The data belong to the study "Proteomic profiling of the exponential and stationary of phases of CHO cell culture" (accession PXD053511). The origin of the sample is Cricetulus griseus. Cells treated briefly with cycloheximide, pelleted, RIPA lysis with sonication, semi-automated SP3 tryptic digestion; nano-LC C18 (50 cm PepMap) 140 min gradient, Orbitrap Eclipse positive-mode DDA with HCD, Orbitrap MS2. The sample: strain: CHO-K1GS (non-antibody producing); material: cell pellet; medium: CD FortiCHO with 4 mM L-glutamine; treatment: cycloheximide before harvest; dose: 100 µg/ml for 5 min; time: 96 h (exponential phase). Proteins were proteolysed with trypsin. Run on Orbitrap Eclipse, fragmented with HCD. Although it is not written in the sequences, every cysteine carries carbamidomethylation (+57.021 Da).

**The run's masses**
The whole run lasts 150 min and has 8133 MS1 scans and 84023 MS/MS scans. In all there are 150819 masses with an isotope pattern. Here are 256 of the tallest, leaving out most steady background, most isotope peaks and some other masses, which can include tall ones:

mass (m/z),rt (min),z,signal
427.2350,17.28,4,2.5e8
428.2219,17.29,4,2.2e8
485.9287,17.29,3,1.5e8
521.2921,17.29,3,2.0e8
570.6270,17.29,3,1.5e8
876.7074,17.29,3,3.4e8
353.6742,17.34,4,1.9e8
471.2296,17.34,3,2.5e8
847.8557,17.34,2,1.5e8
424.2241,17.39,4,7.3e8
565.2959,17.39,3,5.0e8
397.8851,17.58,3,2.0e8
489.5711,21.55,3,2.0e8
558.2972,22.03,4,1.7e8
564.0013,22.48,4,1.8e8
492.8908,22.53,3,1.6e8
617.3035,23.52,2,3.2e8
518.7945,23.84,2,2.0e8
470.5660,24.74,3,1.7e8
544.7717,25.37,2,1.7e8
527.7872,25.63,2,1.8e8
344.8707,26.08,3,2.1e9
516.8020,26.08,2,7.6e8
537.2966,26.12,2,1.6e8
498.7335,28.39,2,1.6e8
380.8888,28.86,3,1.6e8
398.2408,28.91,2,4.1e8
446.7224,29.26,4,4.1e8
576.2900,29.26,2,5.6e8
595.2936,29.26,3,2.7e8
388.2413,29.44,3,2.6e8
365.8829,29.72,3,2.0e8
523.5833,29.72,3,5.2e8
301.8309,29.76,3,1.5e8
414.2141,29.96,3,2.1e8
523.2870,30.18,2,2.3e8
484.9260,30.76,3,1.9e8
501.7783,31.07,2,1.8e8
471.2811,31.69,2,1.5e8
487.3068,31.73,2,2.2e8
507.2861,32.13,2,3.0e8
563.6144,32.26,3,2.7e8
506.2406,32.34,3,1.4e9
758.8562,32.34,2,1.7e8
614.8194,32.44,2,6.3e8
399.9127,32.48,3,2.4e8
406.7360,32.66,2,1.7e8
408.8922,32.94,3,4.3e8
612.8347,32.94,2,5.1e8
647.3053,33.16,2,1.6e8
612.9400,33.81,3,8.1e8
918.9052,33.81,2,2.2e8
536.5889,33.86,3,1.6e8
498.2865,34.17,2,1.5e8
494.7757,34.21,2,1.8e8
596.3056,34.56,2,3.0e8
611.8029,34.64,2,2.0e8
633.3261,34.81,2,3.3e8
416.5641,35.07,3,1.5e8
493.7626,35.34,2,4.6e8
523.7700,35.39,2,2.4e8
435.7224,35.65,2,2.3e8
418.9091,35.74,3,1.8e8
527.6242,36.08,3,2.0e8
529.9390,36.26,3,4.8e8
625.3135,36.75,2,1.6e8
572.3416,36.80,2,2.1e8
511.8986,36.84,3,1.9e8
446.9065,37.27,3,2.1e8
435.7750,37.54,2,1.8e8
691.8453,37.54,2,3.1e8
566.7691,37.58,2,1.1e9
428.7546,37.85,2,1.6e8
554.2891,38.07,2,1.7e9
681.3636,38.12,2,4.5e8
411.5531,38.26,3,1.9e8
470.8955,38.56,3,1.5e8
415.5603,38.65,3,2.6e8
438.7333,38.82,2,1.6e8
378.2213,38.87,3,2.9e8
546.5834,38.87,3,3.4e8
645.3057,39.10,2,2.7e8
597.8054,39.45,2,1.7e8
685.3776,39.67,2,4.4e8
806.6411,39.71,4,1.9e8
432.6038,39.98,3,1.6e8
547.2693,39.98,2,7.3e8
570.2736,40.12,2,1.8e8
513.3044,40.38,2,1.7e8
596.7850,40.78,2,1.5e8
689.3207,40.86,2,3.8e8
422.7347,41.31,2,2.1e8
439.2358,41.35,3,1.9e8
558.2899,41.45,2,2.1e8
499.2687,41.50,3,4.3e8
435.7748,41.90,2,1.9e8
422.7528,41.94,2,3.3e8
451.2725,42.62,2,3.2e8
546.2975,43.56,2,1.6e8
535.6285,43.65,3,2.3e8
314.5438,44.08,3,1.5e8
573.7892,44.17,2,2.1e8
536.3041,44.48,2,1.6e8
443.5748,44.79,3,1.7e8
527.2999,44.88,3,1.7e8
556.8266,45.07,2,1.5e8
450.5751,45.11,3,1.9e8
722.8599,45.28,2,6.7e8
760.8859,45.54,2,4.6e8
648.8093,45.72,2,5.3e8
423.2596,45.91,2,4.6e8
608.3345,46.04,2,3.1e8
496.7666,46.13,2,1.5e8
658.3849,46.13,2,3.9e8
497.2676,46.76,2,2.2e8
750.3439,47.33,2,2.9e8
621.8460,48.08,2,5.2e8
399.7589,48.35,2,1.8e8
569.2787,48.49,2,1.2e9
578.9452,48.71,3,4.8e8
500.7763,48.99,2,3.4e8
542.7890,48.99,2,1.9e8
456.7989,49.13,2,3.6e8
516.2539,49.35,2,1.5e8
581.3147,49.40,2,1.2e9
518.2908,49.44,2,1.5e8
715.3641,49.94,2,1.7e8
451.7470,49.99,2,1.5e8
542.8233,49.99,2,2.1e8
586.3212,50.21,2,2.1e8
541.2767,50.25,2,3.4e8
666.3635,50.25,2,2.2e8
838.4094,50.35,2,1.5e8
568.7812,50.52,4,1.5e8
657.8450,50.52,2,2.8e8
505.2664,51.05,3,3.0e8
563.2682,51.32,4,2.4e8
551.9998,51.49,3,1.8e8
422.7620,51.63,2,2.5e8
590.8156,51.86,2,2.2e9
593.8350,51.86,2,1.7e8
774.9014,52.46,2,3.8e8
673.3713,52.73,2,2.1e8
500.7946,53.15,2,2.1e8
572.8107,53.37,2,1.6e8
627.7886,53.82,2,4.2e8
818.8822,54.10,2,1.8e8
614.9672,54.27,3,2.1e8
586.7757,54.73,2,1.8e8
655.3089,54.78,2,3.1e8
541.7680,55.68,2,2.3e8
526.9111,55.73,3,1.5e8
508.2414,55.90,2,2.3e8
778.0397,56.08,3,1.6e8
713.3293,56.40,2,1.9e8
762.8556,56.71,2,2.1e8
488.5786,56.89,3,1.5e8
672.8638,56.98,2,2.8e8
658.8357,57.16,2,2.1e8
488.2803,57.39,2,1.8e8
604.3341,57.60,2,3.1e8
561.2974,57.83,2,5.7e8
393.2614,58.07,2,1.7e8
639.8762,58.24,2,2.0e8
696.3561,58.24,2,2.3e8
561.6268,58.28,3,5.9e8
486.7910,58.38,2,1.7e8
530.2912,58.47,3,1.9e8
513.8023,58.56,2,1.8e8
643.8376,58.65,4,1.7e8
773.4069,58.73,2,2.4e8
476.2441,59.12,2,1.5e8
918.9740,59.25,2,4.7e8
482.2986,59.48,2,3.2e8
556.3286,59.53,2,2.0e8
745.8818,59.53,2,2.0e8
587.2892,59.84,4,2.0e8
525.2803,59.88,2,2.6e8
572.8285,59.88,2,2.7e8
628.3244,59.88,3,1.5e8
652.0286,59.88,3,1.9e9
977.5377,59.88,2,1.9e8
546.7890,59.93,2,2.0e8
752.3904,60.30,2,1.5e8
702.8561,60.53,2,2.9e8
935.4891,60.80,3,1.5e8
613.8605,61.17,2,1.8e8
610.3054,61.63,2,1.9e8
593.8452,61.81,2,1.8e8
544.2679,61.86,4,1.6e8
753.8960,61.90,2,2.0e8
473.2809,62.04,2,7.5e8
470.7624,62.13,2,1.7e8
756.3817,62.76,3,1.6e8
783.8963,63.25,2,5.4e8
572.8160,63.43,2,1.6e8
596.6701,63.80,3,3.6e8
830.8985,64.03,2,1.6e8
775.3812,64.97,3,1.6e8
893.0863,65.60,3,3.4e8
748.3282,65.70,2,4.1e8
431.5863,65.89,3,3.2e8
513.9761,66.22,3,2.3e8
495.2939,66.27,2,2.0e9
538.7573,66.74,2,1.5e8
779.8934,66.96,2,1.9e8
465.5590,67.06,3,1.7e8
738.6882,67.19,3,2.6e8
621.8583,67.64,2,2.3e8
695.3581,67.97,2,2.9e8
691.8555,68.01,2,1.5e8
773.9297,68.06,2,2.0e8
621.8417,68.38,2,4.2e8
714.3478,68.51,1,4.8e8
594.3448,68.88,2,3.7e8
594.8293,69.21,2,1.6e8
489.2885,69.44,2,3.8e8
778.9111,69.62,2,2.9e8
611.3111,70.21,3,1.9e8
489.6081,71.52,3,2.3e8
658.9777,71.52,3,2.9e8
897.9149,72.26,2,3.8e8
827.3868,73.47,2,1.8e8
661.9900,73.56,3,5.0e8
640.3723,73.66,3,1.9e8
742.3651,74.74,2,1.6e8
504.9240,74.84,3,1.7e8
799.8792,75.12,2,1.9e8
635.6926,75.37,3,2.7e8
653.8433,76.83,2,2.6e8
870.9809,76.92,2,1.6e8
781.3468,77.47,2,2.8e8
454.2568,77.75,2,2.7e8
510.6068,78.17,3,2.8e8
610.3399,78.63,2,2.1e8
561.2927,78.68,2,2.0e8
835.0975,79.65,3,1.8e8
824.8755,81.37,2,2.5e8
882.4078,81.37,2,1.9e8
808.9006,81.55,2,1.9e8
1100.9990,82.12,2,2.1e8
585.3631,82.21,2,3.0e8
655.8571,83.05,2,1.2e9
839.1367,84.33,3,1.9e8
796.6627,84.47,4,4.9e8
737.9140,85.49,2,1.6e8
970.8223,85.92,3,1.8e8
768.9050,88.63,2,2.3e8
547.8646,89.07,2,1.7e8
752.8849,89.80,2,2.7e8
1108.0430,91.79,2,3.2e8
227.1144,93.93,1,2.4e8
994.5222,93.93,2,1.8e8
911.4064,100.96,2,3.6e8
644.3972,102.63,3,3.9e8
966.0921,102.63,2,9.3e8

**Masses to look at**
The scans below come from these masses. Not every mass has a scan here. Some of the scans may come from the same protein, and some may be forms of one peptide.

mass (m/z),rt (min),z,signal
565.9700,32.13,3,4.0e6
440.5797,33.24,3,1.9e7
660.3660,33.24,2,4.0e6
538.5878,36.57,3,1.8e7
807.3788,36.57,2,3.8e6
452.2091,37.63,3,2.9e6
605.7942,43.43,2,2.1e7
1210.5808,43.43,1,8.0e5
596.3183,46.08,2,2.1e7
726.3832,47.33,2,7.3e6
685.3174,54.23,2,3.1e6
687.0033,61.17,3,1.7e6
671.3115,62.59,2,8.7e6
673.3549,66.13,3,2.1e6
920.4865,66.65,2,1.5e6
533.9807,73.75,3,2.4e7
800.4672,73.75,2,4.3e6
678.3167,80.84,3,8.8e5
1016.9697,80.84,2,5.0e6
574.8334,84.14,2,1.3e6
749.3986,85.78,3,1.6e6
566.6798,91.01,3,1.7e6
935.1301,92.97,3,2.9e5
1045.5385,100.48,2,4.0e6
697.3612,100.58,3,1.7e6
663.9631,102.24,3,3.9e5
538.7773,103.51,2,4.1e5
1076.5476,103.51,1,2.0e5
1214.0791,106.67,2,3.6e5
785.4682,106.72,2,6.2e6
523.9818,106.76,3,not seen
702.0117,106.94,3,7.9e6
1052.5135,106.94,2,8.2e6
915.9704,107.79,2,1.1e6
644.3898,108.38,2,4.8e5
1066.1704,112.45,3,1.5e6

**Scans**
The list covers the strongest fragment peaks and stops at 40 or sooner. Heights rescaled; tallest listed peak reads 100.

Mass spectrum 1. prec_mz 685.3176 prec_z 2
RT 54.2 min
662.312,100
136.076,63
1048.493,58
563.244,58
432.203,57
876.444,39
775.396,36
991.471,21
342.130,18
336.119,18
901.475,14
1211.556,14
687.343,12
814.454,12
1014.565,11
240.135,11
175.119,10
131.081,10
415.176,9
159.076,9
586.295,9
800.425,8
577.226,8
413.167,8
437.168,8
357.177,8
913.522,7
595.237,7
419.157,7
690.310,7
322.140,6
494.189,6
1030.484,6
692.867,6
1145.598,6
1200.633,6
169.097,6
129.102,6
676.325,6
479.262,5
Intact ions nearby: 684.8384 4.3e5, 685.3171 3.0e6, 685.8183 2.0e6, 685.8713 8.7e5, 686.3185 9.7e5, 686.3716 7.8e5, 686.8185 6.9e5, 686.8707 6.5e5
Rank 1: SAYGDTIVMPCR, 0.99
Labelled peaks:
- 131.081: a2
- 136.076: imm(Y)
- 159.076: b2
- 175.119: y1
- 322.140: b3
- 336.119: internal YGD
- 415.176: y3-NH3
- 432.203: y3
- 437.168: internal YGDT
- 494.189: b5
- 563.244: y4
- 577.226: b6-H2O
- 595.237: b6
- 662.312: y5
- 690.310: b7-H2O
- 775.396: y6
- 876.444: y7
- 991.471: y8
- 1030.484: y9-H2O
- 1048.493: y9
- 1211.556: y10

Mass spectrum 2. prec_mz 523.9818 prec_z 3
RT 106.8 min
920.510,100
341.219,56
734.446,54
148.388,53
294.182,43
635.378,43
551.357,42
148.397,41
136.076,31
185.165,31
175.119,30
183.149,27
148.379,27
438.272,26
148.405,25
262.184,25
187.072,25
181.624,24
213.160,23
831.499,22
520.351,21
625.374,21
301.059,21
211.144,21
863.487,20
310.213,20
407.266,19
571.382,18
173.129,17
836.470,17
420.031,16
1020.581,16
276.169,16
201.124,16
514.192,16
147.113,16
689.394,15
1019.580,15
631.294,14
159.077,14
Rank 1: VLQPLVGEVDILFK, 0.99
Labelled peaks:
- 147.113: y1
- 159.077: internal GE-CO
- 183.149: internal PL-CO
- 185.165: a2
- 187.072: internal GE
- 211.144: internal PL
- 213.160: b2
- 276.169: y2-H2O
- 294.182: y2
- 310.213: internal PLV
- 341.219: b3
- 407.266: y3
- 438.272: b4
- 520.351: y4
- 551.357: b5
- 635.378: y5
- 734.446: y6
- 863.487: y7
- 920.510: y8
- 1019.580: y9
- 1020.581: y9 isotope

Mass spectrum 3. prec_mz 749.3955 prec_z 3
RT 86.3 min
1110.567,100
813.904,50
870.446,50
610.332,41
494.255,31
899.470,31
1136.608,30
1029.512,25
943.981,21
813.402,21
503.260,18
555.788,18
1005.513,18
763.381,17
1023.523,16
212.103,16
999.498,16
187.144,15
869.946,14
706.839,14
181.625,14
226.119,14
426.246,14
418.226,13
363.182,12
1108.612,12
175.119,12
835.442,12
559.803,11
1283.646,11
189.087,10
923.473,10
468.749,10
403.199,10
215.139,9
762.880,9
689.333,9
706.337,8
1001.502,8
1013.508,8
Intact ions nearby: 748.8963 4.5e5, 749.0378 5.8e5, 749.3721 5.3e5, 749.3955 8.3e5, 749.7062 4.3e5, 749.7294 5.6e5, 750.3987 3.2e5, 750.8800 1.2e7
Rank 1: RTPAPSPQTSLPNPITYFMK, 0.90
Labelled peaks:
- 187.144: internal IT-CO
- 189.087: internal TS
- 212.103: internal PN
- 215.139: internal IT
- 226.119: internal PQ
- 418.226: b8^2+
- 426.246: b4
- 468.749: b9^2+
- 503.260: b10-H2O^2+
- 555.788: y9^2+
- 559.803: b11-H2O^2+
- 610.332: b6
- 689.333: y5
- 835.442: b8
- 899.470: y7
- 1005.513: b10-H2O
- 1013.508: y8
- 1023.523: b10
- 1108.612: a11
- 1110.567: y9
- 1136.608: b11

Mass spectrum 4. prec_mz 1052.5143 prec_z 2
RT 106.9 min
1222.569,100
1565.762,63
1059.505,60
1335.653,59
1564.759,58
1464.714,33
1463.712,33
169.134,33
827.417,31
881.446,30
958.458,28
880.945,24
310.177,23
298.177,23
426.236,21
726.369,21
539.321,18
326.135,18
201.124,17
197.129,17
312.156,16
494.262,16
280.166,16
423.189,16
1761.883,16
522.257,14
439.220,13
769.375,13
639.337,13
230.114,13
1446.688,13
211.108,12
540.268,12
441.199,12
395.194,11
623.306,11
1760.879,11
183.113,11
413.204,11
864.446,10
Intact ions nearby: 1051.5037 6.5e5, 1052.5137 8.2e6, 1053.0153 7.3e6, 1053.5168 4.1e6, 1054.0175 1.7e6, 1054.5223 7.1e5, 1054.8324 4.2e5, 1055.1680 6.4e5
Rank 1: EVDPVTQLYTMTSSLEYK, 0.99
Labelled peaks:
- 169.134: internal PV-CO
- 197.129: internal PV
- 201.124: a2
- 211.108: b2-H2O
- 230.114: internal TQ
- 280.166: internal PVT-H2O
- 298.177: internal PVT
- 310.177: y2
- 312.156: internal VDP
- 326.135: b3-H2O
- 413.204: a4
- 423.189: b4-H2O
- 426.236: internal PVTQ
- 439.220: y3
- 441.199: b4
- 522.257: b5-H2O
- 539.321: internal PVTQL
- 540.268: b5
- 623.306: b6-H2O
- 639.337: y5
- 726.369: y6
- 769.375: b7
- 827.417: y7
- 864.446: b8-H2O
- 880.945: y15^2+
- 881.446: y15^2+ isotope
- 958.458: y8
- 1059.505: y9
- 1222.569: y10
- 1335.653: y11
- 1446.688: y12-NH3
- 1463.712: y12
- 1464.714: y12 isotope
- 1564.759: y13
- 1565.762: y13 isotope
- 1760.879: y15
- 1761.883: y15 isotope

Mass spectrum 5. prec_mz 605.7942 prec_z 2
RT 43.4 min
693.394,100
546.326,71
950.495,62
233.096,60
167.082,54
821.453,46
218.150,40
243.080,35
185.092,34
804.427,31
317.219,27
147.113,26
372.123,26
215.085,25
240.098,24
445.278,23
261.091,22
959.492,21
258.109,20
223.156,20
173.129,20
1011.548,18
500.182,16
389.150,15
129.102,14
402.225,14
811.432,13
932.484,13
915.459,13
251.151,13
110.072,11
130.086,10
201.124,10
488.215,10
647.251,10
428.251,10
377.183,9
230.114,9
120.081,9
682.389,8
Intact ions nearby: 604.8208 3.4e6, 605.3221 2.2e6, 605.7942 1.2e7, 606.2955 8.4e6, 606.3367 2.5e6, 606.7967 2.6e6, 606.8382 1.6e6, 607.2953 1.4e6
Rank 1: EMEQFTQVAK, 0.99
Labelled peaks:
- 120.081: imm(F)
- 129.102: y1-H2O
- 130.086: y1-NH3
- 147.113: y1
- 201.124: y2-NH3
- 218.150: y2
- 230.114: internal TQ
- 233.096: a2
- 240.098: internal EQ-H2O
- 243.080: b2-H2O
- 258.109: internal EQ
- 261.091: b2
- 317.219: y3
- 372.123: b3-H2O
- 377.183: internal QFT
- 389.150: internal MEQ
- 402.225: y7-H2O^2+
- 428.251: y4-NH3
- 445.278: y4
- 500.182: b4-H2O
- 546.326: y5
- 647.251: b5-H2O
- 693.394: y6
- 804.427: y7-NH3
- 821.453: y7
- 932.484: y8-H2O
- 950.495: y8

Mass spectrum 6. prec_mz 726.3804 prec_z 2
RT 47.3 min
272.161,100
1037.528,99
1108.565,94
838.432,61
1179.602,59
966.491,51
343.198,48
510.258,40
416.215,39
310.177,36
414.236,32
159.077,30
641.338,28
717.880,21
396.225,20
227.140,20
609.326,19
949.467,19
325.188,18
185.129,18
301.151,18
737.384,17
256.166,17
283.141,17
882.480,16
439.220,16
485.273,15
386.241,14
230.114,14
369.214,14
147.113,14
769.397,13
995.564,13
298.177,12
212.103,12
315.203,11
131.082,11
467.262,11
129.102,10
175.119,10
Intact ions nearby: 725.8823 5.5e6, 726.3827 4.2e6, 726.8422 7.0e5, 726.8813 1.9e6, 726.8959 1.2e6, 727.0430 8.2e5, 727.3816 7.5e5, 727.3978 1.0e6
Rank 1: no reliable match
A peptide near this m/z would explain some peaks: SALAAAQTQVAEYK, charge 2, m/z 725.88; its peaks: y1 147.113, b2 159.077, b3 272.161, y2 310.177, b4 343.198, b5 414.236, y3 439.220, b6 485.273, y4 510.258, y5 609.326, y6 737.384, y7 838.432, y8 966.491, y9 1037.528, y10 1108.565, y11 1179.602

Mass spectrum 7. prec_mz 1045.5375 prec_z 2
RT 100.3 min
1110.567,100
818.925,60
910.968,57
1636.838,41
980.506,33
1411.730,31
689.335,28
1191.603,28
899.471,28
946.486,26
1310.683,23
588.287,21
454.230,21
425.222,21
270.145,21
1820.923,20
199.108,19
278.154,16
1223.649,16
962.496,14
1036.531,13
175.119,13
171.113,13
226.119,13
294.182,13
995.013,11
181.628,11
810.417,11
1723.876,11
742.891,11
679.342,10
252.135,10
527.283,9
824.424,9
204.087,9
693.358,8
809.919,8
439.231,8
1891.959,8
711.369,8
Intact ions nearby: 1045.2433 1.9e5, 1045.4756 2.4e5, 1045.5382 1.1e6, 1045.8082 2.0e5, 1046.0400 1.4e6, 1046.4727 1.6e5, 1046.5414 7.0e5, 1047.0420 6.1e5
Relative to scan 3, this peptide measures about 156.10 Da lighter. Shared peaks include that scan's y5, y7 and y9. Shifted by that mass: scan 3's b4 to 270.145 (b3 here), b6 to 454.230 (b5 here), b8 to 679.342 (b7 here), b11 to 980.506 (b10 here).
Rank 1: TPAPSPQTSLPNPITYFMK, 0.99
Labelled peaks:
- 171.113: a2
- 199.108: b2
- 226.119: internal PQ
- 252.135: b3-H2O
- 270.145: b3
- 278.154: y2
- 425.222: y3
- 454.230: b5
- 527.283: internal PQTSL
- 588.287: y4
- 679.342: b7
- 689.335: y5
- 809.919: y14-H2O^2+
- 810.417: y14-NH3^2+
- 818.925: y14^2+
- 899.471: y7
- 910.968: y16^2+
- 946.486: y17^2+
- 962.496: b10-H2O
- 980.506: b10
- 995.013: y18^2+
- 1036.531: precursor-H2O^2+
- 1110.567: y9
- 1191.603: b12
- 1223.649: y10
- 1310.683: y11
- 1411.730: y12
- 1636.838: y14
- 1723.876: y15
- 1820.923: y16
- 1891.959: y17

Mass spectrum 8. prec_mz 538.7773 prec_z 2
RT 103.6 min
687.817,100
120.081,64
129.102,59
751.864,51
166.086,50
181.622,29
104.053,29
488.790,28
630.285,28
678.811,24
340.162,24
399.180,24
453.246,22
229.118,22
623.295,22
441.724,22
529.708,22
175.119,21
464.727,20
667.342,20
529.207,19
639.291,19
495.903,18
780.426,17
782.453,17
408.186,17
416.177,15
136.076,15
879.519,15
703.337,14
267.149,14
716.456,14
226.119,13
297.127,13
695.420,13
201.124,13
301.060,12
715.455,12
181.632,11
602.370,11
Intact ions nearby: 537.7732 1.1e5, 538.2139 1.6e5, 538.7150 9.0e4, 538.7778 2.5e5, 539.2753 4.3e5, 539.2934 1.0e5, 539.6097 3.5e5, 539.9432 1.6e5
Rank 1: LDVPQNLMF, 0.98
Labelled peaks:
- 104.053: imm(M)
- 120.081: imm(F)
- 166.086: y1
- 201.124: a2
- 229.118: b2
- 297.127: y2
- 340.162: internal PQN
- 453.246: internal PQNL
- 667.342: b6
- 780.426: b7

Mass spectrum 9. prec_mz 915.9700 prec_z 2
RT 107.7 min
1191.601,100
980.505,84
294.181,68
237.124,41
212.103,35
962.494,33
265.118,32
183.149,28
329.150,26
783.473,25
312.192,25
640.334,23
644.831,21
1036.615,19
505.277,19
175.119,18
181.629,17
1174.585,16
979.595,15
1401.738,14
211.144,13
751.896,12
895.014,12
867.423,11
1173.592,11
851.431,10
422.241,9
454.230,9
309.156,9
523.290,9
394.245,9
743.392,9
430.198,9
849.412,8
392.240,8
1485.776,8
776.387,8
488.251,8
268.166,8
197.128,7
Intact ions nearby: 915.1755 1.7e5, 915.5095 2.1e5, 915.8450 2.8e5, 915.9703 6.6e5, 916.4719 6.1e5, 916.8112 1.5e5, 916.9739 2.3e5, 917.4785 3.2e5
Against scan 7, the neutral mass is about 259.13 Da lighter. Recurring here: scan 7's b5, b10 and b12. Moved by the same mass: scan 7's y4 to 329.150 (y2 here), y5 to 430.198 (y3 here), y7 to 640.334 (y5 here), y9 to 851.431 (y7 here).
Rank 1: TPAPSPQTSLPNPITYF, 0.90
Labelled peaks:
- 183.149: internal LP-CO
- 211.144: internal LP
- 212.103: internal PN
- 237.124: internal TY-CO
- 265.118: internal TY
- 294.181: internal PIT-H2O
- 309.156: internal PNP
- 312.192: internal PIT
- 329.150: y2
- 422.241: internal LPNP
- 430.198: y3
- 454.230: b5
- 523.290: internal PNPIT
- 640.334: y5
- 849.412: b9-H2O
- 851.431: y7
- 867.423: b9
- 962.494: b10-H2O
- 980.505: b10
- 1173.592: b12-H2O
- 1174.585: b12-NH3
- 1191.601: b12
- 1401.738: b14

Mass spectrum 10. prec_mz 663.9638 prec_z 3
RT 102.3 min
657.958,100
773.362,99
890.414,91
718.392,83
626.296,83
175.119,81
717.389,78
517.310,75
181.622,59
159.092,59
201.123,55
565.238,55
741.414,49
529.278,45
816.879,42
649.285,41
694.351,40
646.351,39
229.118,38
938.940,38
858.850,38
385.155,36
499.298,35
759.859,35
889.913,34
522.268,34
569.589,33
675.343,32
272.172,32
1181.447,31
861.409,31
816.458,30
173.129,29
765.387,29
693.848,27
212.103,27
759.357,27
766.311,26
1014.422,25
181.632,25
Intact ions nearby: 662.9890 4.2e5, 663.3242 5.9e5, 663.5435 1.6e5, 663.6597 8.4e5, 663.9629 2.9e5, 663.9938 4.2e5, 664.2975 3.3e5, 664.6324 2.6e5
Rank 1: unidentified

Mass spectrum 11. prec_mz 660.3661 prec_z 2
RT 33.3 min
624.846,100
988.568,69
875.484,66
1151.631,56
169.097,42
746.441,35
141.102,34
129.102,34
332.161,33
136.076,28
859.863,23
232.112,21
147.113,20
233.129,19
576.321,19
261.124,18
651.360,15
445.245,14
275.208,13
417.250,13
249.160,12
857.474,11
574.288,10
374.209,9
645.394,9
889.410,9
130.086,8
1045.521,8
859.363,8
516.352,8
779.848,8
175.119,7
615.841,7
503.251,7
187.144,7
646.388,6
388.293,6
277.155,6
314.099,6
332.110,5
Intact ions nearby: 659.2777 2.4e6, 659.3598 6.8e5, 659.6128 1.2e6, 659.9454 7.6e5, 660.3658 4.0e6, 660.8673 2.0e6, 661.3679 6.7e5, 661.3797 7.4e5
Rank 1: APYLETEQLKK, 0.99
Labelled peaks:
- 129.102: y1-H2O
- 130.086: y1-NH3
- 136.076: imm(Y)
- 141.102: a2
- 147.113: y1
- 169.097: b2
- 233.129: internal PY-CO
- 249.160: internal YL-CO
- 261.124: internal PY
- 275.208: y2
- 277.155: internal YL
- 332.161: b3
- 374.209: internal PYL
- 388.293: y3
- 417.250: a4
- 445.245: b4
- 503.251: internal PYLE
- 516.352: y4
- 574.288: b5
- 576.321: y9^2+
- 615.841: y10-H2O^2+
- 624.846: y10^2+
- 645.394: y5
- 651.360: precursor-H2O^2+
- 746.441: y6
- 857.474: y7-H2O
- 875.484: y7
- 988.568: y8
- 1045.521: b9
- 1151.631: y9

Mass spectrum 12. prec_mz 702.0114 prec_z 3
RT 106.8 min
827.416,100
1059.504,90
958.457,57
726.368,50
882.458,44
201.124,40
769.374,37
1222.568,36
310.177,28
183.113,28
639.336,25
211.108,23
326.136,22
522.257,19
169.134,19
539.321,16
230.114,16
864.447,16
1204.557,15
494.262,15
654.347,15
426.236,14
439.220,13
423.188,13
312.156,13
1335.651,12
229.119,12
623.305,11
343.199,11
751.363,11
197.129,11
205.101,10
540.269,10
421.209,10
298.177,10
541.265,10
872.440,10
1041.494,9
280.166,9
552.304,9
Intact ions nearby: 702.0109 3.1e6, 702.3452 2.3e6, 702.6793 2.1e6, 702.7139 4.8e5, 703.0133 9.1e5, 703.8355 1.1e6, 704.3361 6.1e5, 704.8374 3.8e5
The same neutral mass as scan 4, at another charge and at about the same time. The peaks in common include that scan's y3, y5, y6, y7, y8, y9, y10 and y11.
Rank 1: EVDPVTQLYTMTSSLEYK, 0.99
Labelled peaks:
- 169.134: internal PV-CO
- 197.129: internal PV
- 201.124: a2
- 211.108: b2-H2O
- 229.119: b2
- 230.114: internal TQ
- 280.166: internal PVT-H2O
- 298.177: internal PVT
- 310.177: y2
- 312.156: internal VDP
- 326.136: b3-H2O
- 343.199: internal TQL
- 421.209: y3-H2O
- 423.188: b4-H2O
- 426.236: internal PVTQ
- 439.220: y3
- 522.257: b5-H2O
- 539.321: internal PVTQL
- 540.269: b5
- 552.304: y4
- 623.305: b6-H2O
- 639.336: y5
- 726.368: y6
- 751.363: b7-H2O
- 769.374: b7
- 827.416: y7
- 864.447: b8-H2O
- 882.458: b8
- 958.457: y8
- 1041.494: y9-H2O
- 1059.504: y9
- 1204.557: y10-H2O
- 1222.568: y10
- 1335.651: y11

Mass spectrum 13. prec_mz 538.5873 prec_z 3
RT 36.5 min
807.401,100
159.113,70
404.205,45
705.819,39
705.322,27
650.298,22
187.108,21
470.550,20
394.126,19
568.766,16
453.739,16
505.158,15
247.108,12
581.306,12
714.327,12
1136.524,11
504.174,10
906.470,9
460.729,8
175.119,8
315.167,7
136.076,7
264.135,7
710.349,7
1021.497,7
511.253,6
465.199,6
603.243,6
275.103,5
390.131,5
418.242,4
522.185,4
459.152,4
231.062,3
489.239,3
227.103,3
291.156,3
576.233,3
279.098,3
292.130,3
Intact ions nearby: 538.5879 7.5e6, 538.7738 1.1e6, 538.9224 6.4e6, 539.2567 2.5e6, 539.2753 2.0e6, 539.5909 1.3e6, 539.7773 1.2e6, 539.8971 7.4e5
Rank 1: SVQYDDVPEYKDR, 0.99
Labelled peaks:
- 136.076: imm(Y)
- 159.113: a2
- 175.119: y1
- 187.108: b2
- 227.103: internal PE
- 231.062: internal DD
- 264.135: internal QY-CO
- 279.098: internal YD
- 291.156: y4^2+
- 292.130: internal QY
- 315.167: b3
- 394.126: internal YDD
- 404.205: y6^2+
- 418.242: y3
- 453.739: y7^2+
- 489.239: internal VPEY
- 511.253: y8^2+
- 522.185: internal QYDD
- 568.766: y9^2+
- 576.233: b5-NH3
- 581.306: y4
- 650.298: y10^2+
- 705.322: y11-H2O^2+
- 705.819: y11-NH3^2+
- 710.349: y5
- 714.327: y11^2+
- 807.401: y6
- 906.470: y7
- 1021.497: y8
- 1136.524: y9

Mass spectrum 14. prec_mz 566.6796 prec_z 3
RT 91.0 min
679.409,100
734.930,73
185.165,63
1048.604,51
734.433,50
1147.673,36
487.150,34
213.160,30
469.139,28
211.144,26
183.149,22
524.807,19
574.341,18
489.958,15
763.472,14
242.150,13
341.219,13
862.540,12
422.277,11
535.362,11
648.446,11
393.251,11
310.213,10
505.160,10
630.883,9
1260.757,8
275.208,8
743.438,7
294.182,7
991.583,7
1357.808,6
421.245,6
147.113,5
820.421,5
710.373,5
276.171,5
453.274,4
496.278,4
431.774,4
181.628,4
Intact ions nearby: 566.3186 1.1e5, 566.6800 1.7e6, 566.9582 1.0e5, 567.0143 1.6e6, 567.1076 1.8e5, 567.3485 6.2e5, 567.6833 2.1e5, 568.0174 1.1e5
Relative to scan 2, the neutral mass is about 128.09 Da heavier. Recurring here: scan 2's b2, b3 and y1. Shifted by that mass: that scan's y2 to 422.277 (y3 here), y3 to 535.362 (y4 here), y4 to 648.446 (y5 here), y5 to 763.472 (y6 here), y6 to 862.540 (y7 here).
Rank 1: VLQPLVGEVDILFKK, 0.99
Labelled peaks:
- 147.113: y1
- 183.149: internal PL-CO
- 185.165: a2
- 211.144: internal PL
- 213.160: b2
- 242.150: internal LQ
- 275.208: y2
- 276.171: internal FK
- 310.213: internal PLV
- 341.219: b3
- 421.245: b4-NH3
- 422.277: y3
- 431.774: y7^2+
- 453.274: y12^3+
- 496.278: internal PLVGE
- 524.807: y9^2+
- 535.362: y4
- 574.341: y10^2+
- 630.883: y11^2+
- 648.446: y5
- 679.409: y12^2+
- 734.433: y13-H2O^2+
- 734.930: y13-NH3^2+
- 743.438: y13^2+
- 763.472: y6
- 862.540: y7
- 991.583: y8
- 1048.604: y9
- 1147.673: y10
- 1260.757: y11
- 1357.808: y12

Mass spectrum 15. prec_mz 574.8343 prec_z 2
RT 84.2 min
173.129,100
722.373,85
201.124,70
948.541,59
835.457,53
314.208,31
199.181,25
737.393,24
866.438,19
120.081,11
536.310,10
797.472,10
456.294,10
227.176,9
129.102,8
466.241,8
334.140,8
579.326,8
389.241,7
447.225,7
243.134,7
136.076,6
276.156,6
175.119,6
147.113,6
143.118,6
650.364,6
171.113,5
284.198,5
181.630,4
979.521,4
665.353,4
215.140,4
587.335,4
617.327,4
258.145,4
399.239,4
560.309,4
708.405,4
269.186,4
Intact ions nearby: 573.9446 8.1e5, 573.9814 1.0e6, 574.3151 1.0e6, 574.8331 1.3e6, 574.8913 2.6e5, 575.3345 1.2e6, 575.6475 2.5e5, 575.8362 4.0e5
Rank 1: SILIGEFLEK, 0.99
Labelled peaks:
- 120.081: imm(F)
- 129.102: y1-H2O
- 143.118: internal IG-CO
- 147.113: y1
- 171.113: internal IG
- 173.129: a2
- 199.181: internal IL-CO
- 201.124: b2
- 215.140: internal LE-CO
- 227.176: internal IL
- 243.134: internal LE
- 258.145: y2-H2O
- 276.156: y2
- 284.198: internal LIG
- 314.208: b3
- 334.140: internal GEF
- 389.241: y3
- 447.225: internal IGEF
- 536.310: y4
- 665.353: y5
- 722.373: y6
- 835.457: y7
- 948.541: y8

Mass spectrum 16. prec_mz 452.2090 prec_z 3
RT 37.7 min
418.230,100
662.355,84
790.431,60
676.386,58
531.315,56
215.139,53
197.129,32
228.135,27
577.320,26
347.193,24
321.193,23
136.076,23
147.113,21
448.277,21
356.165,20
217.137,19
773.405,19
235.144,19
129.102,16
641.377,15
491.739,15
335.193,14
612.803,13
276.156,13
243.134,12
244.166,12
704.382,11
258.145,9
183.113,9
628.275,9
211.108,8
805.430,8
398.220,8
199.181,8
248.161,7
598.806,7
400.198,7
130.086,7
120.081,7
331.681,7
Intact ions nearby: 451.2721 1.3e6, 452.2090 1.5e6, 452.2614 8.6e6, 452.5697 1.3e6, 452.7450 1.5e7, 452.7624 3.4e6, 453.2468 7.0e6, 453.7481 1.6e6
Rank 1: VGDYAHAAEYMK, 0.60
Labelled peaks:
- 129.102: a2
- 130.086: y1-NH3
- 136.076: imm(Y)
- 147.113: y1
- 628.275: y11^2+
Looks chimeric with: INVELSTK, charge 2, m/z 452.26; its peaks: b2 228.135, y2 248.161, y3 335.193, y4 448.277, y5 577.320, y6 676.386, y7 790.431

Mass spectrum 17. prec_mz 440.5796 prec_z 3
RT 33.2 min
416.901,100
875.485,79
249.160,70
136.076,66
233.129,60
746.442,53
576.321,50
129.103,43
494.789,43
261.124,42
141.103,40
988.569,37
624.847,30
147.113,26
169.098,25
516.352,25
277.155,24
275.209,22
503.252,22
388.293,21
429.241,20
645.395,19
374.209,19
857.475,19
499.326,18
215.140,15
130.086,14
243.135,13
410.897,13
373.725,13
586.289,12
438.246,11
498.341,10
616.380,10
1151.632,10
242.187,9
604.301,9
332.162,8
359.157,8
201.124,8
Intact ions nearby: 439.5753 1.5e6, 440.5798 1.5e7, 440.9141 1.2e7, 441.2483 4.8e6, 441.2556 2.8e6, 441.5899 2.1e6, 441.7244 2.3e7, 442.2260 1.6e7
The same neutral mass as scan 11, in a different charge state and at about the same time. The peaks in common include scan 11's y4, y5, y6, y7, y8, y9, y9^2+ and y10^2+.
Rank 1: APYLETEQLKK, 0.99
Labelled peaks:
- 129.103: y1-H2O
- 130.086: y1-NH3
- 136.076: imm(Y)
- 141.103: a2
- 147.113: y1
- 169.098: b2
- 215.140: internal LE-CO
- 233.129: internal PY-CO
- 242.187: internal LK
- 243.135: internal LE
- 249.160: internal YL-CO
- 261.124: internal PY
- 275.209: y2
- 277.155: internal YL
- 332.162: b3
- 359.157: internal TEQ
- 373.725: y6^2+
- 374.209: internal PYL
- 388.293: y3
- 416.901: y10^3+
- 429.241: y7-H2O^2+
- 438.246: y7^2+
- 494.789: y8^2+
- 498.341: y4-H2O
- 499.326: y4-NH3
- 503.252: internal PYLE
- 516.352: y4
- 576.321: y9^2+
- 604.301: internal PYLET
- 624.847: y10^2+
- 645.395: y5
- 746.442: y6
- 857.475: y7-H2O
- 875.485: y7
- 988.569: y8
- 1151.632: y9

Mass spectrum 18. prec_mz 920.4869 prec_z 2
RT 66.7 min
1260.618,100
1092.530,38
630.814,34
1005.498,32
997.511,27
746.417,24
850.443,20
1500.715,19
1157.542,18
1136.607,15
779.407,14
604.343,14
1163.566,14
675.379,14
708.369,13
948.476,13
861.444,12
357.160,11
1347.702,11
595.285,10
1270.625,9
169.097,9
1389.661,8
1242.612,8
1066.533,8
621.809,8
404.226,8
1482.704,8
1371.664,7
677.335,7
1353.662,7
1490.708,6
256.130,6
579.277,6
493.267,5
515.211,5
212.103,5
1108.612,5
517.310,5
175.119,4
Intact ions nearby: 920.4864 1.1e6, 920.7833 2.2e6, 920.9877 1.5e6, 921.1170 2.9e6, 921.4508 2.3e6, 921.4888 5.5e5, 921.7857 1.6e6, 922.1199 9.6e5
Rank 1: RTPAPSPQTSLPNPITY, 0.60
Labelled peaks:
- 493.267: y4
- 1005.498: b10-H2O
- 1108.612: a11
- 1136.607: b11
- 1347.702: b13

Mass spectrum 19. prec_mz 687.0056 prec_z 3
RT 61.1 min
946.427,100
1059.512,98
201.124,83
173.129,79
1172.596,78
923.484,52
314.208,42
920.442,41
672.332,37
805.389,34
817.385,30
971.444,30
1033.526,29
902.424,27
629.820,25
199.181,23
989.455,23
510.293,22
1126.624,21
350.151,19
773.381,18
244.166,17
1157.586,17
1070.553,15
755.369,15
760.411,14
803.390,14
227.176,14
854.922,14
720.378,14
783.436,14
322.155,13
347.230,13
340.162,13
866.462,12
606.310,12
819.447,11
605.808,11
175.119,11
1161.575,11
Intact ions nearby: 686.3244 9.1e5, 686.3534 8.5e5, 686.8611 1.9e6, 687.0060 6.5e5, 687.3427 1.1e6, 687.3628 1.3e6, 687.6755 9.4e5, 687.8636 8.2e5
Rank 1: RLDASETESFGNEIYTVK, 0.90
Labelled peaks:
- 347.230: y3
- 510.293: y4
- 672.332: b6
- 755.369: b7-H2O
- 773.381: b7
- 866.462: y7
- 902.424: b8
- 923.484: y8
- 971.444: b9-H2O
- 989.455: b9
- 1070.553: y9
- 1157.586: y10

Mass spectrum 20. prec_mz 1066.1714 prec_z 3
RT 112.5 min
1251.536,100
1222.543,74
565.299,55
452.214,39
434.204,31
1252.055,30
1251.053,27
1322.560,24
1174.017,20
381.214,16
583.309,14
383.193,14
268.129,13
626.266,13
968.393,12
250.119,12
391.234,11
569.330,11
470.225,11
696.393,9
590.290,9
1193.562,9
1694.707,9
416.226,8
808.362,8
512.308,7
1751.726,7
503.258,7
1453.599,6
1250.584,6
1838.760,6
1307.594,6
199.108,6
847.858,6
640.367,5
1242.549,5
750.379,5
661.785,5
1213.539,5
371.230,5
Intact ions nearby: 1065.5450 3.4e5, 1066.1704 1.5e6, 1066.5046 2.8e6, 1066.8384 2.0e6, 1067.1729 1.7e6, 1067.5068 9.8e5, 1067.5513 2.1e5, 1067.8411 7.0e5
Rank 1: [Acetyl]-AAPTSILGPPPVSQSGPGSMAPWCSMSSGPSR, 0.99
Labelled peaks:
- 199.108: internal PT
- 371.230: internal SILG
- 381.214: internal PPVS
- 383.193: b4
- 391.234: internal PPPV
- 416.226: y4
- 452.214: b5-H2O
- 470.225: b5
- 503.258: y5
- 512.308: internal PTSIL
- 565.299: b6-H2O
- 569.330: internal PTSILG
- 583.309: b6
- 590.290: y6
- 626.266: y11^2+
- 661.785: y12^2+
- 696.393: b7
- 808.362: y8
- 847.858: y16^2+
- 968.393: y9
- 1174.017: y23^2+
- 1213.539: y24-H2O^2+
- 1222.543: y24^2+
- 1242.549: y25-NH3^2+
- 1251.053: y25^2+
- 1251.536: y11
- 1307.594: y26^2+
- 1322.560: y12
- 1453.599: y13
- 1694.707: y16
- 1751.726: y17
- 1838.760: y18

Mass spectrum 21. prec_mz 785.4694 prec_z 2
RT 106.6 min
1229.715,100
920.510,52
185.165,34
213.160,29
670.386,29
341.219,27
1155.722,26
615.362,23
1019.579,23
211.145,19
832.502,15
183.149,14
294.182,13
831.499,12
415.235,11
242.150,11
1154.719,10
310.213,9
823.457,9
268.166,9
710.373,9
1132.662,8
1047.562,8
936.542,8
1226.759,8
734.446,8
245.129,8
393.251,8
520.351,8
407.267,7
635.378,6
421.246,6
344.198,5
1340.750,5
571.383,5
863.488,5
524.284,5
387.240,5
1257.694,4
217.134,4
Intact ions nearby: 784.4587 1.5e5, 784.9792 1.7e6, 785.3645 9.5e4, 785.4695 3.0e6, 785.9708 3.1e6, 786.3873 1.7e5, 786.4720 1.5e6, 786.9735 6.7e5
The same neutral mass as scan 2, at another charge and at about the same time. Shared peaks include that scan's y2, y3, y4, y5, y6, y7, y8 and y9.
Rank 1: VLQPLVGEVDILFK, 0.99
Labelled peaks:
- 183.149: internal PL-CO
- 185.165: a2
- 211.145: internal PL
- 213.160: b2
- 242.150: internal LQ
- 294.182: y2
- 310.213: internal PLV
- 341.219: b3
- 407.267: y3
- 421.246: b4-NH3
- 520.351: y4
- 615.362: y11^2+
- 635.378: y5
- 670.386: y12-H2O^2+
- 734.446: y6
- 863.488: y7
- 920.510: y8
- 1019.579: y9
- 1132.662: y10
- 1229.715: y11
- 1340.750: y12-NH3
Looks chimeric with: FPVAPLIPYPLITK, charge 2, m/z 784.98; its peaks: b2 245.129, b3 344.198, b4 415.235, y5 571.383, y7 831.499, y10 1154.719

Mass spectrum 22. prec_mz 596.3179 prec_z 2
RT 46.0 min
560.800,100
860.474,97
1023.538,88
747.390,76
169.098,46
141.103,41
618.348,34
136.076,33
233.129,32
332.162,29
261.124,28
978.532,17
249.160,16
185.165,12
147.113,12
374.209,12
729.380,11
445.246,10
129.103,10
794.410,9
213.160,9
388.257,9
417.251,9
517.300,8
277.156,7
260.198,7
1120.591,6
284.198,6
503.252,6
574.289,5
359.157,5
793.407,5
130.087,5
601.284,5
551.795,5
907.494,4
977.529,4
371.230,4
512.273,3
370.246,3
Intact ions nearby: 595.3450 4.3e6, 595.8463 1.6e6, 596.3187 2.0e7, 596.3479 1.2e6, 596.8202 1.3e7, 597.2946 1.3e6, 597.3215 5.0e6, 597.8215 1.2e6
Relative to scan 17, the neutral mass is about 128.10 Da lighter. Shared peaks include scan 17's b2, b3 and y1. Moved by the same mass: that scan's y3 to 260.198 (y2 here), y4 to 388.257 (y3 here), y5 to 517.300 (y4 here), y6 to 618.348 (y5 here), y7 to 747.390 (y6 here).
Rank 1: APYLETEQLK, 0.99
Labelled peaks:
- 129.103: y1-H2O
- 130.087: y1-NH3
- 136.076: imm(Y)
- 141.103: a2
- 147.113: y1
- 169.098: b2
- 233.129: internal PY-CO
- 249.160: internal YL-CO
- 260.198: y2
- 261.124: internal PY
- 277.156: internal YL
- 332.162: b3
- 359.157: internal TEQ
- 370.246: y3-H2O
- 371.230: y3-NH3
- 374.209: internal PYL
- 388.257: y3
- 417.251: a4
- 445.246: b4
- 503.252: internal PYLE
- 512.273: y8^2+
- 517.300: y4
- 551.795: y9-H2O^2+
- 560.800: y9^2+
- 574.289: b5
- 618.348: y5
- 729.380: y6-H2O
- 747.390: y6
- 860.474: y7
- 1023.538: y8
- 1120.591: y9

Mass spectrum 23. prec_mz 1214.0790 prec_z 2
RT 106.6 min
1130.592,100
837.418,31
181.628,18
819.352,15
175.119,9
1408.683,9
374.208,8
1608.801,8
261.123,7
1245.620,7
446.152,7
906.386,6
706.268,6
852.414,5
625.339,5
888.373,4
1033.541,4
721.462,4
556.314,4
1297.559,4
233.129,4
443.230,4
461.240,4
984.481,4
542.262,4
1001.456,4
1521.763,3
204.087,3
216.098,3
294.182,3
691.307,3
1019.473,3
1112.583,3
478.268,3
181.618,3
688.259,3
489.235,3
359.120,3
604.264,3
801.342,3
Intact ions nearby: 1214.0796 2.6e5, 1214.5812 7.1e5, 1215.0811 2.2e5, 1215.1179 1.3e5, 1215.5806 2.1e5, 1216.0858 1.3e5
Rank 1: SQDDPYLSIYDPPVPDFTVMK, 0.99
Labelled peaks:
- 216.098: b2
- 233.129: internal PY-CO
- 261.123: internal PY
- 294.182: internal PPV
- 359.120: internal QDD
- 374.208: internal PYL
- 446.152: b4
- 461.240: y4-NH3
- 478.268: y4
- 489.235: internal DPYL
- 625.339: y5
- 688.259: b6-H2O
- 706.268: b6
- 801.342: b7-H2O
- 819.352: b7
- 837.418: y7
- 888.373: b8-H2O
- 906.386: b8
- 1001.456: b9-H2O
- 1019.473: b9
- 1033.541: y9
- 1112.583: y10-H2O
- 1130.592: y10
- 1245.620: y11
- 1297.559: b11
- 1408.683: y12
- 1521.763: y13
- 1608.801: y14

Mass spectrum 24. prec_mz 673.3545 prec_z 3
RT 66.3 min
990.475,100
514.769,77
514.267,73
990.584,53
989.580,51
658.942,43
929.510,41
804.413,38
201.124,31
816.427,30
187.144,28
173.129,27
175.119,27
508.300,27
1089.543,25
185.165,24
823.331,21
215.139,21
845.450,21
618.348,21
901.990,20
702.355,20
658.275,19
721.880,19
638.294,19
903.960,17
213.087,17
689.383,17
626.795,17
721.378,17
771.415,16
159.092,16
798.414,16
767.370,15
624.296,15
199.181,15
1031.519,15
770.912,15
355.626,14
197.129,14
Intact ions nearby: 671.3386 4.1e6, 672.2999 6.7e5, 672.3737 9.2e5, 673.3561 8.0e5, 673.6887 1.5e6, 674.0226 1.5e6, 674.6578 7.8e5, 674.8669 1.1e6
Rank 1: KVPEFQSLVGEDATEQLK, 0.90
Labelled peaks:
- 618.348: y5
- 689.383: y6
- 798.414: b7-H2O
- 804.413: y7
- 816.427: b7
- 929.510: b8
- 990.475: y9
- 1089.543: y10

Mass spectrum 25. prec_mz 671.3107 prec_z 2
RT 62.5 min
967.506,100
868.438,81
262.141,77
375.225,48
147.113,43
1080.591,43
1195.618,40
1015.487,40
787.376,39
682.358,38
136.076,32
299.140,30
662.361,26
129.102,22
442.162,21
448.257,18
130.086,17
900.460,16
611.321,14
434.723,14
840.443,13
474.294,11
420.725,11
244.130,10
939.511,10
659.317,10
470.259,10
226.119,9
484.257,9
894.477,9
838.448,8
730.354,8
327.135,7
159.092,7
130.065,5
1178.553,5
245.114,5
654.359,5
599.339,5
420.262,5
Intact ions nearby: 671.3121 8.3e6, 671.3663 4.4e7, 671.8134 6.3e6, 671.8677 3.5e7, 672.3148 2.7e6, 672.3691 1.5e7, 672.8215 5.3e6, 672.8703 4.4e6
Rank 1: YYDLGAYYSAR, 0.99
Labelled peaks:
- 136.076: imm(Y)
- 299.140: a2
- 327.135: b2
- 442.162: b3
- 659.317: y5
- 730.354: y6
- 787.376: y7
- 900.460: y8
- 1015.487: y9
- 1178.553: y10

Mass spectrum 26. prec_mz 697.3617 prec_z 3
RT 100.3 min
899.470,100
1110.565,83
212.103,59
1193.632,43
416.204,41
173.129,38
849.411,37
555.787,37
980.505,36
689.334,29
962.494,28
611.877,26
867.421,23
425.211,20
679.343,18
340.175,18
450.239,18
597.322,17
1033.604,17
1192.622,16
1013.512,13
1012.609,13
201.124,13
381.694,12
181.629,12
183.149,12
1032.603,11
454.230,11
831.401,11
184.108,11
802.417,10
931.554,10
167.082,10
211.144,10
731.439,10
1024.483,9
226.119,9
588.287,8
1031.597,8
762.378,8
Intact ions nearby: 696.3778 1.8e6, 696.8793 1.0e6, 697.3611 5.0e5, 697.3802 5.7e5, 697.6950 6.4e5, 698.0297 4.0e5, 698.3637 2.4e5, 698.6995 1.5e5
Same neutral mass as scan 7, in a different charge state and at about the same time. Shared peaks include that scan's b5, b7, b10, y4, y5, y7 and y9.
Rank 1: TPAPSPQTSLPNPITYFMK, 0.98
Labelled peaks:
- 173.129: internal SL-CO
- 183.149: internal LP-CO
- 184.108: internal PN-CO
- 201.124: internal SL
- 211.144: internal LP
- 212.103: internal PN
- 226.119: internal PQ
- 450.239: y7^2+
- 454.230: b5
- 555.787: y9^2+
- 588.287: y4
- 679.343: b7
- 689.334: y5
- 762.378: b8-H2O
- 802.417: y6
- 849.411: b9-H2O
- 867.421: b9
- 899.470: y7
- 962.494: b10-H2O
- 980.505: b10
- 1013.512: y8
- 1110.565: y9

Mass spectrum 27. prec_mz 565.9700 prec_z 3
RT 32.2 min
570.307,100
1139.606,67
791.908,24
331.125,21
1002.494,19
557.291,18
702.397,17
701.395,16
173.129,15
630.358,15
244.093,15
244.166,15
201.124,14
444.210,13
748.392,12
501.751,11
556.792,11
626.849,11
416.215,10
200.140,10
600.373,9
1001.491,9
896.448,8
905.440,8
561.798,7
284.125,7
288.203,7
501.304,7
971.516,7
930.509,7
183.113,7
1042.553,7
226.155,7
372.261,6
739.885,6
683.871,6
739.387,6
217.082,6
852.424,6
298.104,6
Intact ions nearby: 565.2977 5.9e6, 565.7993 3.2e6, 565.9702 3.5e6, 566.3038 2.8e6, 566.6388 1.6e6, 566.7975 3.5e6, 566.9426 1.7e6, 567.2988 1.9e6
Rank 1: LSENIPADQQVEKPK, 0.99
Labelled peaks:
- 173.129: a2
- 183.113: b2-H2O
- 201.124: b2
- 217.082: internal SE
- 226.155: y2-H2O
- 244.093: internal EN
- 244.166: y2
- 284.125: internal PAD
- 331.125: internal SEN
- 372.261: y3
- 416.215: a4
- 444.210: b4
- 501.304: y4
- 557.291: b5
- 561.798: y10-NH3^2+
- 570.307: y10^2+
- 600.373: y5
- 626.849: y11^2+
- 683.871: y12^2+
- 739.387: y13-H2O^2+
- 739.885: y13-NH3^2+
- 748.392: y13^2+
- 791.908: y14^2+
- 971.516: y8
- 1042.553: y9
- 1139.606: y10

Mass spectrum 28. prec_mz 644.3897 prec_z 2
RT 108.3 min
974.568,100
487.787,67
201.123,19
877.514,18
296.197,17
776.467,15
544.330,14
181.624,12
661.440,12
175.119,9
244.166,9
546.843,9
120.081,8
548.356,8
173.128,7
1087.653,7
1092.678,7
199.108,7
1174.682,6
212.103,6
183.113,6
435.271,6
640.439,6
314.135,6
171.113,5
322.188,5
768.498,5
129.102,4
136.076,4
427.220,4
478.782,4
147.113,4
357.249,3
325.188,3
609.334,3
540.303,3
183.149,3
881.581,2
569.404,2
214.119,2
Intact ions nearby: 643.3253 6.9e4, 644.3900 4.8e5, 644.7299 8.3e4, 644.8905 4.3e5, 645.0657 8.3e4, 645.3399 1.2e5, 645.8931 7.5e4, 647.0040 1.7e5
Rank 1: LSLPTDLLIFR, 0.99
Labelled peaks:
- 120.081: imm(F)
- 171.113: internal PT-CO
- 173.128: a2
- 175.119: y1
- 183.113: b2-H2O
- 199.108: internal PT
- 201.123: b2
- 296.197: b3-H2O
- 314.135: internal PTD
- 322.188: y2
- 427.220: internal LPTD
- 435.271: y3
- 478.782: y8-H2O^2+
- 487.787: y8^2+
- 540.303: internal PTDLL
- 544.330: y9^2+
- 548.356: y4
- 661.440: y5
- 776.467: y6
- 877.514: y7
- 974.568: y8
- 1087.653: y9
- 1174.682: y10
Looks chimeric with: VTIAQGGVLPNIQAVLLPK, charge 3, m/z 644.40; its peaks: y1 147.113, y2 244.166, y3 357.249, y5 569.404, y6 640.439, y7 768.498, y8 881.581, y10 1092.678

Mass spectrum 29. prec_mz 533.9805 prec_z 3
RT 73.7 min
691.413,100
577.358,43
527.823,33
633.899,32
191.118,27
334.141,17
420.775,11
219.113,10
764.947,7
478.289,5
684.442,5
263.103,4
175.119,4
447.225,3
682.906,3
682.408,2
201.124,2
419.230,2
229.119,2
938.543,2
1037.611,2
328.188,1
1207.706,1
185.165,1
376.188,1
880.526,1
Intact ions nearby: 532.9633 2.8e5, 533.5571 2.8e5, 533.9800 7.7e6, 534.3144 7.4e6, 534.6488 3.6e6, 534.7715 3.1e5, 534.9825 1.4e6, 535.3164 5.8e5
Rank 1: AFDLVVDRPVTLVR, 0.99
Labelled peaks:
- 175.119: y1
- 191.118: a2
- 201.124: internal VT
- 219.113: b2
- 229.119: internal DL
- 263.103: internal FD
- 328.188: internal DLV
- 334.141: b3
- 376.188: internal FDL
- 419.230: a4
- 420.775: y7^2+
- 447.225: b4
- 478.289: y8^2+
- 527.823: y9^2+
- 577.358: y10^2+
- 633.899: y11^2+
- 682.408: y12-H2O^2+
- 682.906: y12-NH3^2+
- 684.442: y6
- 691.413: y12^2+
- 764.947: y13^2+
- 938.543: y8-NH3
- 1037.611: y9-NH3

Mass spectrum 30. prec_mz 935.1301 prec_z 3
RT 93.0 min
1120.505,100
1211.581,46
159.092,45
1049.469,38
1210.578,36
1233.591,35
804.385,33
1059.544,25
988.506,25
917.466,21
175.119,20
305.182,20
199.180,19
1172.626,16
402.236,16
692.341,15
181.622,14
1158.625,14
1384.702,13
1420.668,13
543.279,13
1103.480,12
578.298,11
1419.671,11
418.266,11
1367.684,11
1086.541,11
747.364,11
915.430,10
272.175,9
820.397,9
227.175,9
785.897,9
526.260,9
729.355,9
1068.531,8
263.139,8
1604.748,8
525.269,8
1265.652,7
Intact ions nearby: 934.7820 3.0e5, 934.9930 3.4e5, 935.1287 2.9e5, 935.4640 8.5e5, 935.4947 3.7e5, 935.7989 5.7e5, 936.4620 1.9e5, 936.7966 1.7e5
Rank 1: IIDNSISQNTLGQWIADNQNCLGTK, 0.99
Labelled peaks:
- 159.092: imm(W)
- 199.180: a2
- 227.175: b2
- 305.182: y3
- 418.266: y4
- 525.269: b5-H2O
- 543.279: b5
- 578.298: y5
- 692.341: y6
- 820.397: y7
- 1049.469: y9
- 1068.531: b10-H2O
- 1086.541: b10
- 1103.480: y10-NH3
- 1120.505: y10
- 1233.591: y11
- 1367.684: b13-NH3
- 1384.702: b13
- 1419.671: y12
- 1420.668: y12 isotope
- 1604.748: y14

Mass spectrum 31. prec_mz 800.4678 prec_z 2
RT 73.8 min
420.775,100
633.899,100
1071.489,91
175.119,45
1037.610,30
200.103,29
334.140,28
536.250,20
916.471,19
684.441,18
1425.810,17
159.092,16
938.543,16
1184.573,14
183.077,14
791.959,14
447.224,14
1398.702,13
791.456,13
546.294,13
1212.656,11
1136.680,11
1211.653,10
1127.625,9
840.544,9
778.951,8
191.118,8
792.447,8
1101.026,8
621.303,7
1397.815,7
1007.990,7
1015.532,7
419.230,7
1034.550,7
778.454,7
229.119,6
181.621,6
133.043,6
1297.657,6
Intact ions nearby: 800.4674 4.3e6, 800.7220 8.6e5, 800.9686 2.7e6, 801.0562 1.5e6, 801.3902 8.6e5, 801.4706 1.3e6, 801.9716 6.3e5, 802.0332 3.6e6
Same neutral mass as scan 29, in a different charge state and at about the same time. Shared peaks include that scan's b3, b4, y1, y6, y7^2+ and y11^2+.
Rank 1: AFDLVVDRPVTLVR, 0.90
Labelled peaks:
- 175.119: y1
- 191.118: a2
- 229.119: internal DL
- 334.140: b3
- 419.230: a4
- 420.775: y7^2+
- 447.224: b4
- 546.294: b5
- 633.899: y11^2+
- 684.441: y6
- 791.456: precursor-H2O^2+
- 791.959: precursor-NH3^2+
- 840.544: y7
- 938.543: y8-NH3
- 1037.610: y9-NH3
- 1136.680: y10-NH3
- 1397.815: a13
- 1425.810: b13

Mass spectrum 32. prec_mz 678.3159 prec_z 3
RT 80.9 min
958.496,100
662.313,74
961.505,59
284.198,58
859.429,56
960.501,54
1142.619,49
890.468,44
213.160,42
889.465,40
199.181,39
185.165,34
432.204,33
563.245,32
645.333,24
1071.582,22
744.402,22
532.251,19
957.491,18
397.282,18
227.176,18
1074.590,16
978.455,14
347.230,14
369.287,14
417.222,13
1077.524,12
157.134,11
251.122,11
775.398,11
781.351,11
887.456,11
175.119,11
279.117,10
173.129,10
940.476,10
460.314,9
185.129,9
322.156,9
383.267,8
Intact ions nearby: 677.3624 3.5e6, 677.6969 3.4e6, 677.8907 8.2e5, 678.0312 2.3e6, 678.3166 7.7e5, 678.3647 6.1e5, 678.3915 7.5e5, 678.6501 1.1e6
Relative to scan 1, this peptide measures about 663.31 Da heavier. Recurring here: scan 1's y1, y3, y4, y5 and y6.
Rank 1: WYTVNSAYGDTIVMPCR, 0.90
Labelled peaks:
- 175.119: y1
- 322.156: a2
- 432.204: y3
- 563.245: y4
- 662.313: y5
- 775.398: y6

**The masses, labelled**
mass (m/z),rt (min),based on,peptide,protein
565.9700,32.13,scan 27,LSENIPADQQVEKPK,Rnmt
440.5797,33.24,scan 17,APYLETEQLKK,Alcam
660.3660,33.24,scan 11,APYLETEQLKK,Alcam
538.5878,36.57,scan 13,SVQYDDVPEYKDR,Alcam
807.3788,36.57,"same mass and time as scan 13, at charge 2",SVQYDDVPEYKDR,Alcam
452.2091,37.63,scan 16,VGDYAHAAEYMK (uncertain),"Rnmt, if the peptide is right"
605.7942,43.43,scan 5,EMEQFTQVAK,Ndufb10
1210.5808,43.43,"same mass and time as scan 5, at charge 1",EMEQFTQVAK,Ndufb10
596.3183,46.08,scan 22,APYLETEQLK,Alcam
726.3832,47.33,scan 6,not assigned,-
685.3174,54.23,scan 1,SAYGDTIVMPCR,Alcam
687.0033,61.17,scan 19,RLDASETESFGNEIYTVK,Rnmt
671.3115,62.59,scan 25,YYDLGAYYSAR,Ndufb10
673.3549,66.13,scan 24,KVPEFQSLVGEDATEQLK,Mpi
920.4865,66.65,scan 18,RTPAPSPQTSLPNPITY (uncertain),"Ndufb10, if the peptide is right"
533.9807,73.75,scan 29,AFDLVVDRPVTLVR,Ndufb10
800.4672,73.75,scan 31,AFDLVVDRPVTLVR,Ndufb10
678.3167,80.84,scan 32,WYTVNSAYGDTIVMPCR,Alcam
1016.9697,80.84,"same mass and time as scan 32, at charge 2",WYTVNSAYGDTIVMPCR,Alcam
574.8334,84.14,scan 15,SILIGEFLEK,Rnmt
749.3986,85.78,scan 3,RTPAPSPQTSLPNPITYFMK,Ndufb10
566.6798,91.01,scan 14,VLQPLVGEVDILFKK,Alcam
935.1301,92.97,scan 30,IIDNSISQNTLGQWIADNQNCLGTK,Mpi
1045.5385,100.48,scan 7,TPAPSPQTSLPNPITYFMK,Ndufb10
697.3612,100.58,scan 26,TPAPSPQTSLPNPITYFMK,Ndufb10
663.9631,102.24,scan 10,not assigned,-
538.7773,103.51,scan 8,LDVPQNLMF,Alcam
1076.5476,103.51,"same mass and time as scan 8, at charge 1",LDVPQNLMF,Alcam
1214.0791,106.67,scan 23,SQDDPYLSIYDPPVPDFTVMK,Mpi
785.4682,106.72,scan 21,VLQPLVGEVDILFK,Alcam
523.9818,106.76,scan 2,VLQPLVGEVDILFK,Alcam
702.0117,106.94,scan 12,EVDPVTQLYTMTSSLEYK,Alcam
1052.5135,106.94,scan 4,EVDPVTQLYTMTSSLEYK,Alcam
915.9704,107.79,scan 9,TPAPSPQTSLPNPITYF,Ndufb10
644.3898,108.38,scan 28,LSLPTDLLIFR,Mpi
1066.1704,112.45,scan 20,[Acetyl]-AAPTSILGPPPVSQSGPGSMAPWCSMSSGPSR,THO complex subunit 3 (G3H1A1)

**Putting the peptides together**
- Scans 1, 2, 4, 8, 11, 12, 13, 14, 17, 21, 22 and 32: 9 peptides of CD166 antigen (Alcam, G3HRF8). These scans cover residues 28-53, 77-89, 143-153 and 176-208 of its 583 residues.
- Scans 3, 5, 7, 9, 25, 26, 29 and 31: 6 peptides of NADH dehydrogenase [ubiquinone] 1 beta subcomplex subunit 10 (Ndufb10, G3HBP7). These scans cover residues 16-49, 128-137 and 143-153 of its 176 residues. Scan 18 may belong here too.
- Scans 15, 19 and 27: 3 peptides of mRNA cap guanine-N(7) methyltransferase (Rnmt, A0A8C2QPL7). These scans cover residues 43-57, 163-172 and 309-326 of its 458 residues. Scan 16 may belong here too.
- Scans 23, 24, 28 and 30: 4 peptides of Mannose-6-phosphate isomerase (Mpi, G3I837). These scans cover residues 61-85, 163-180, 329-349 and 408-418 of its 423 residues.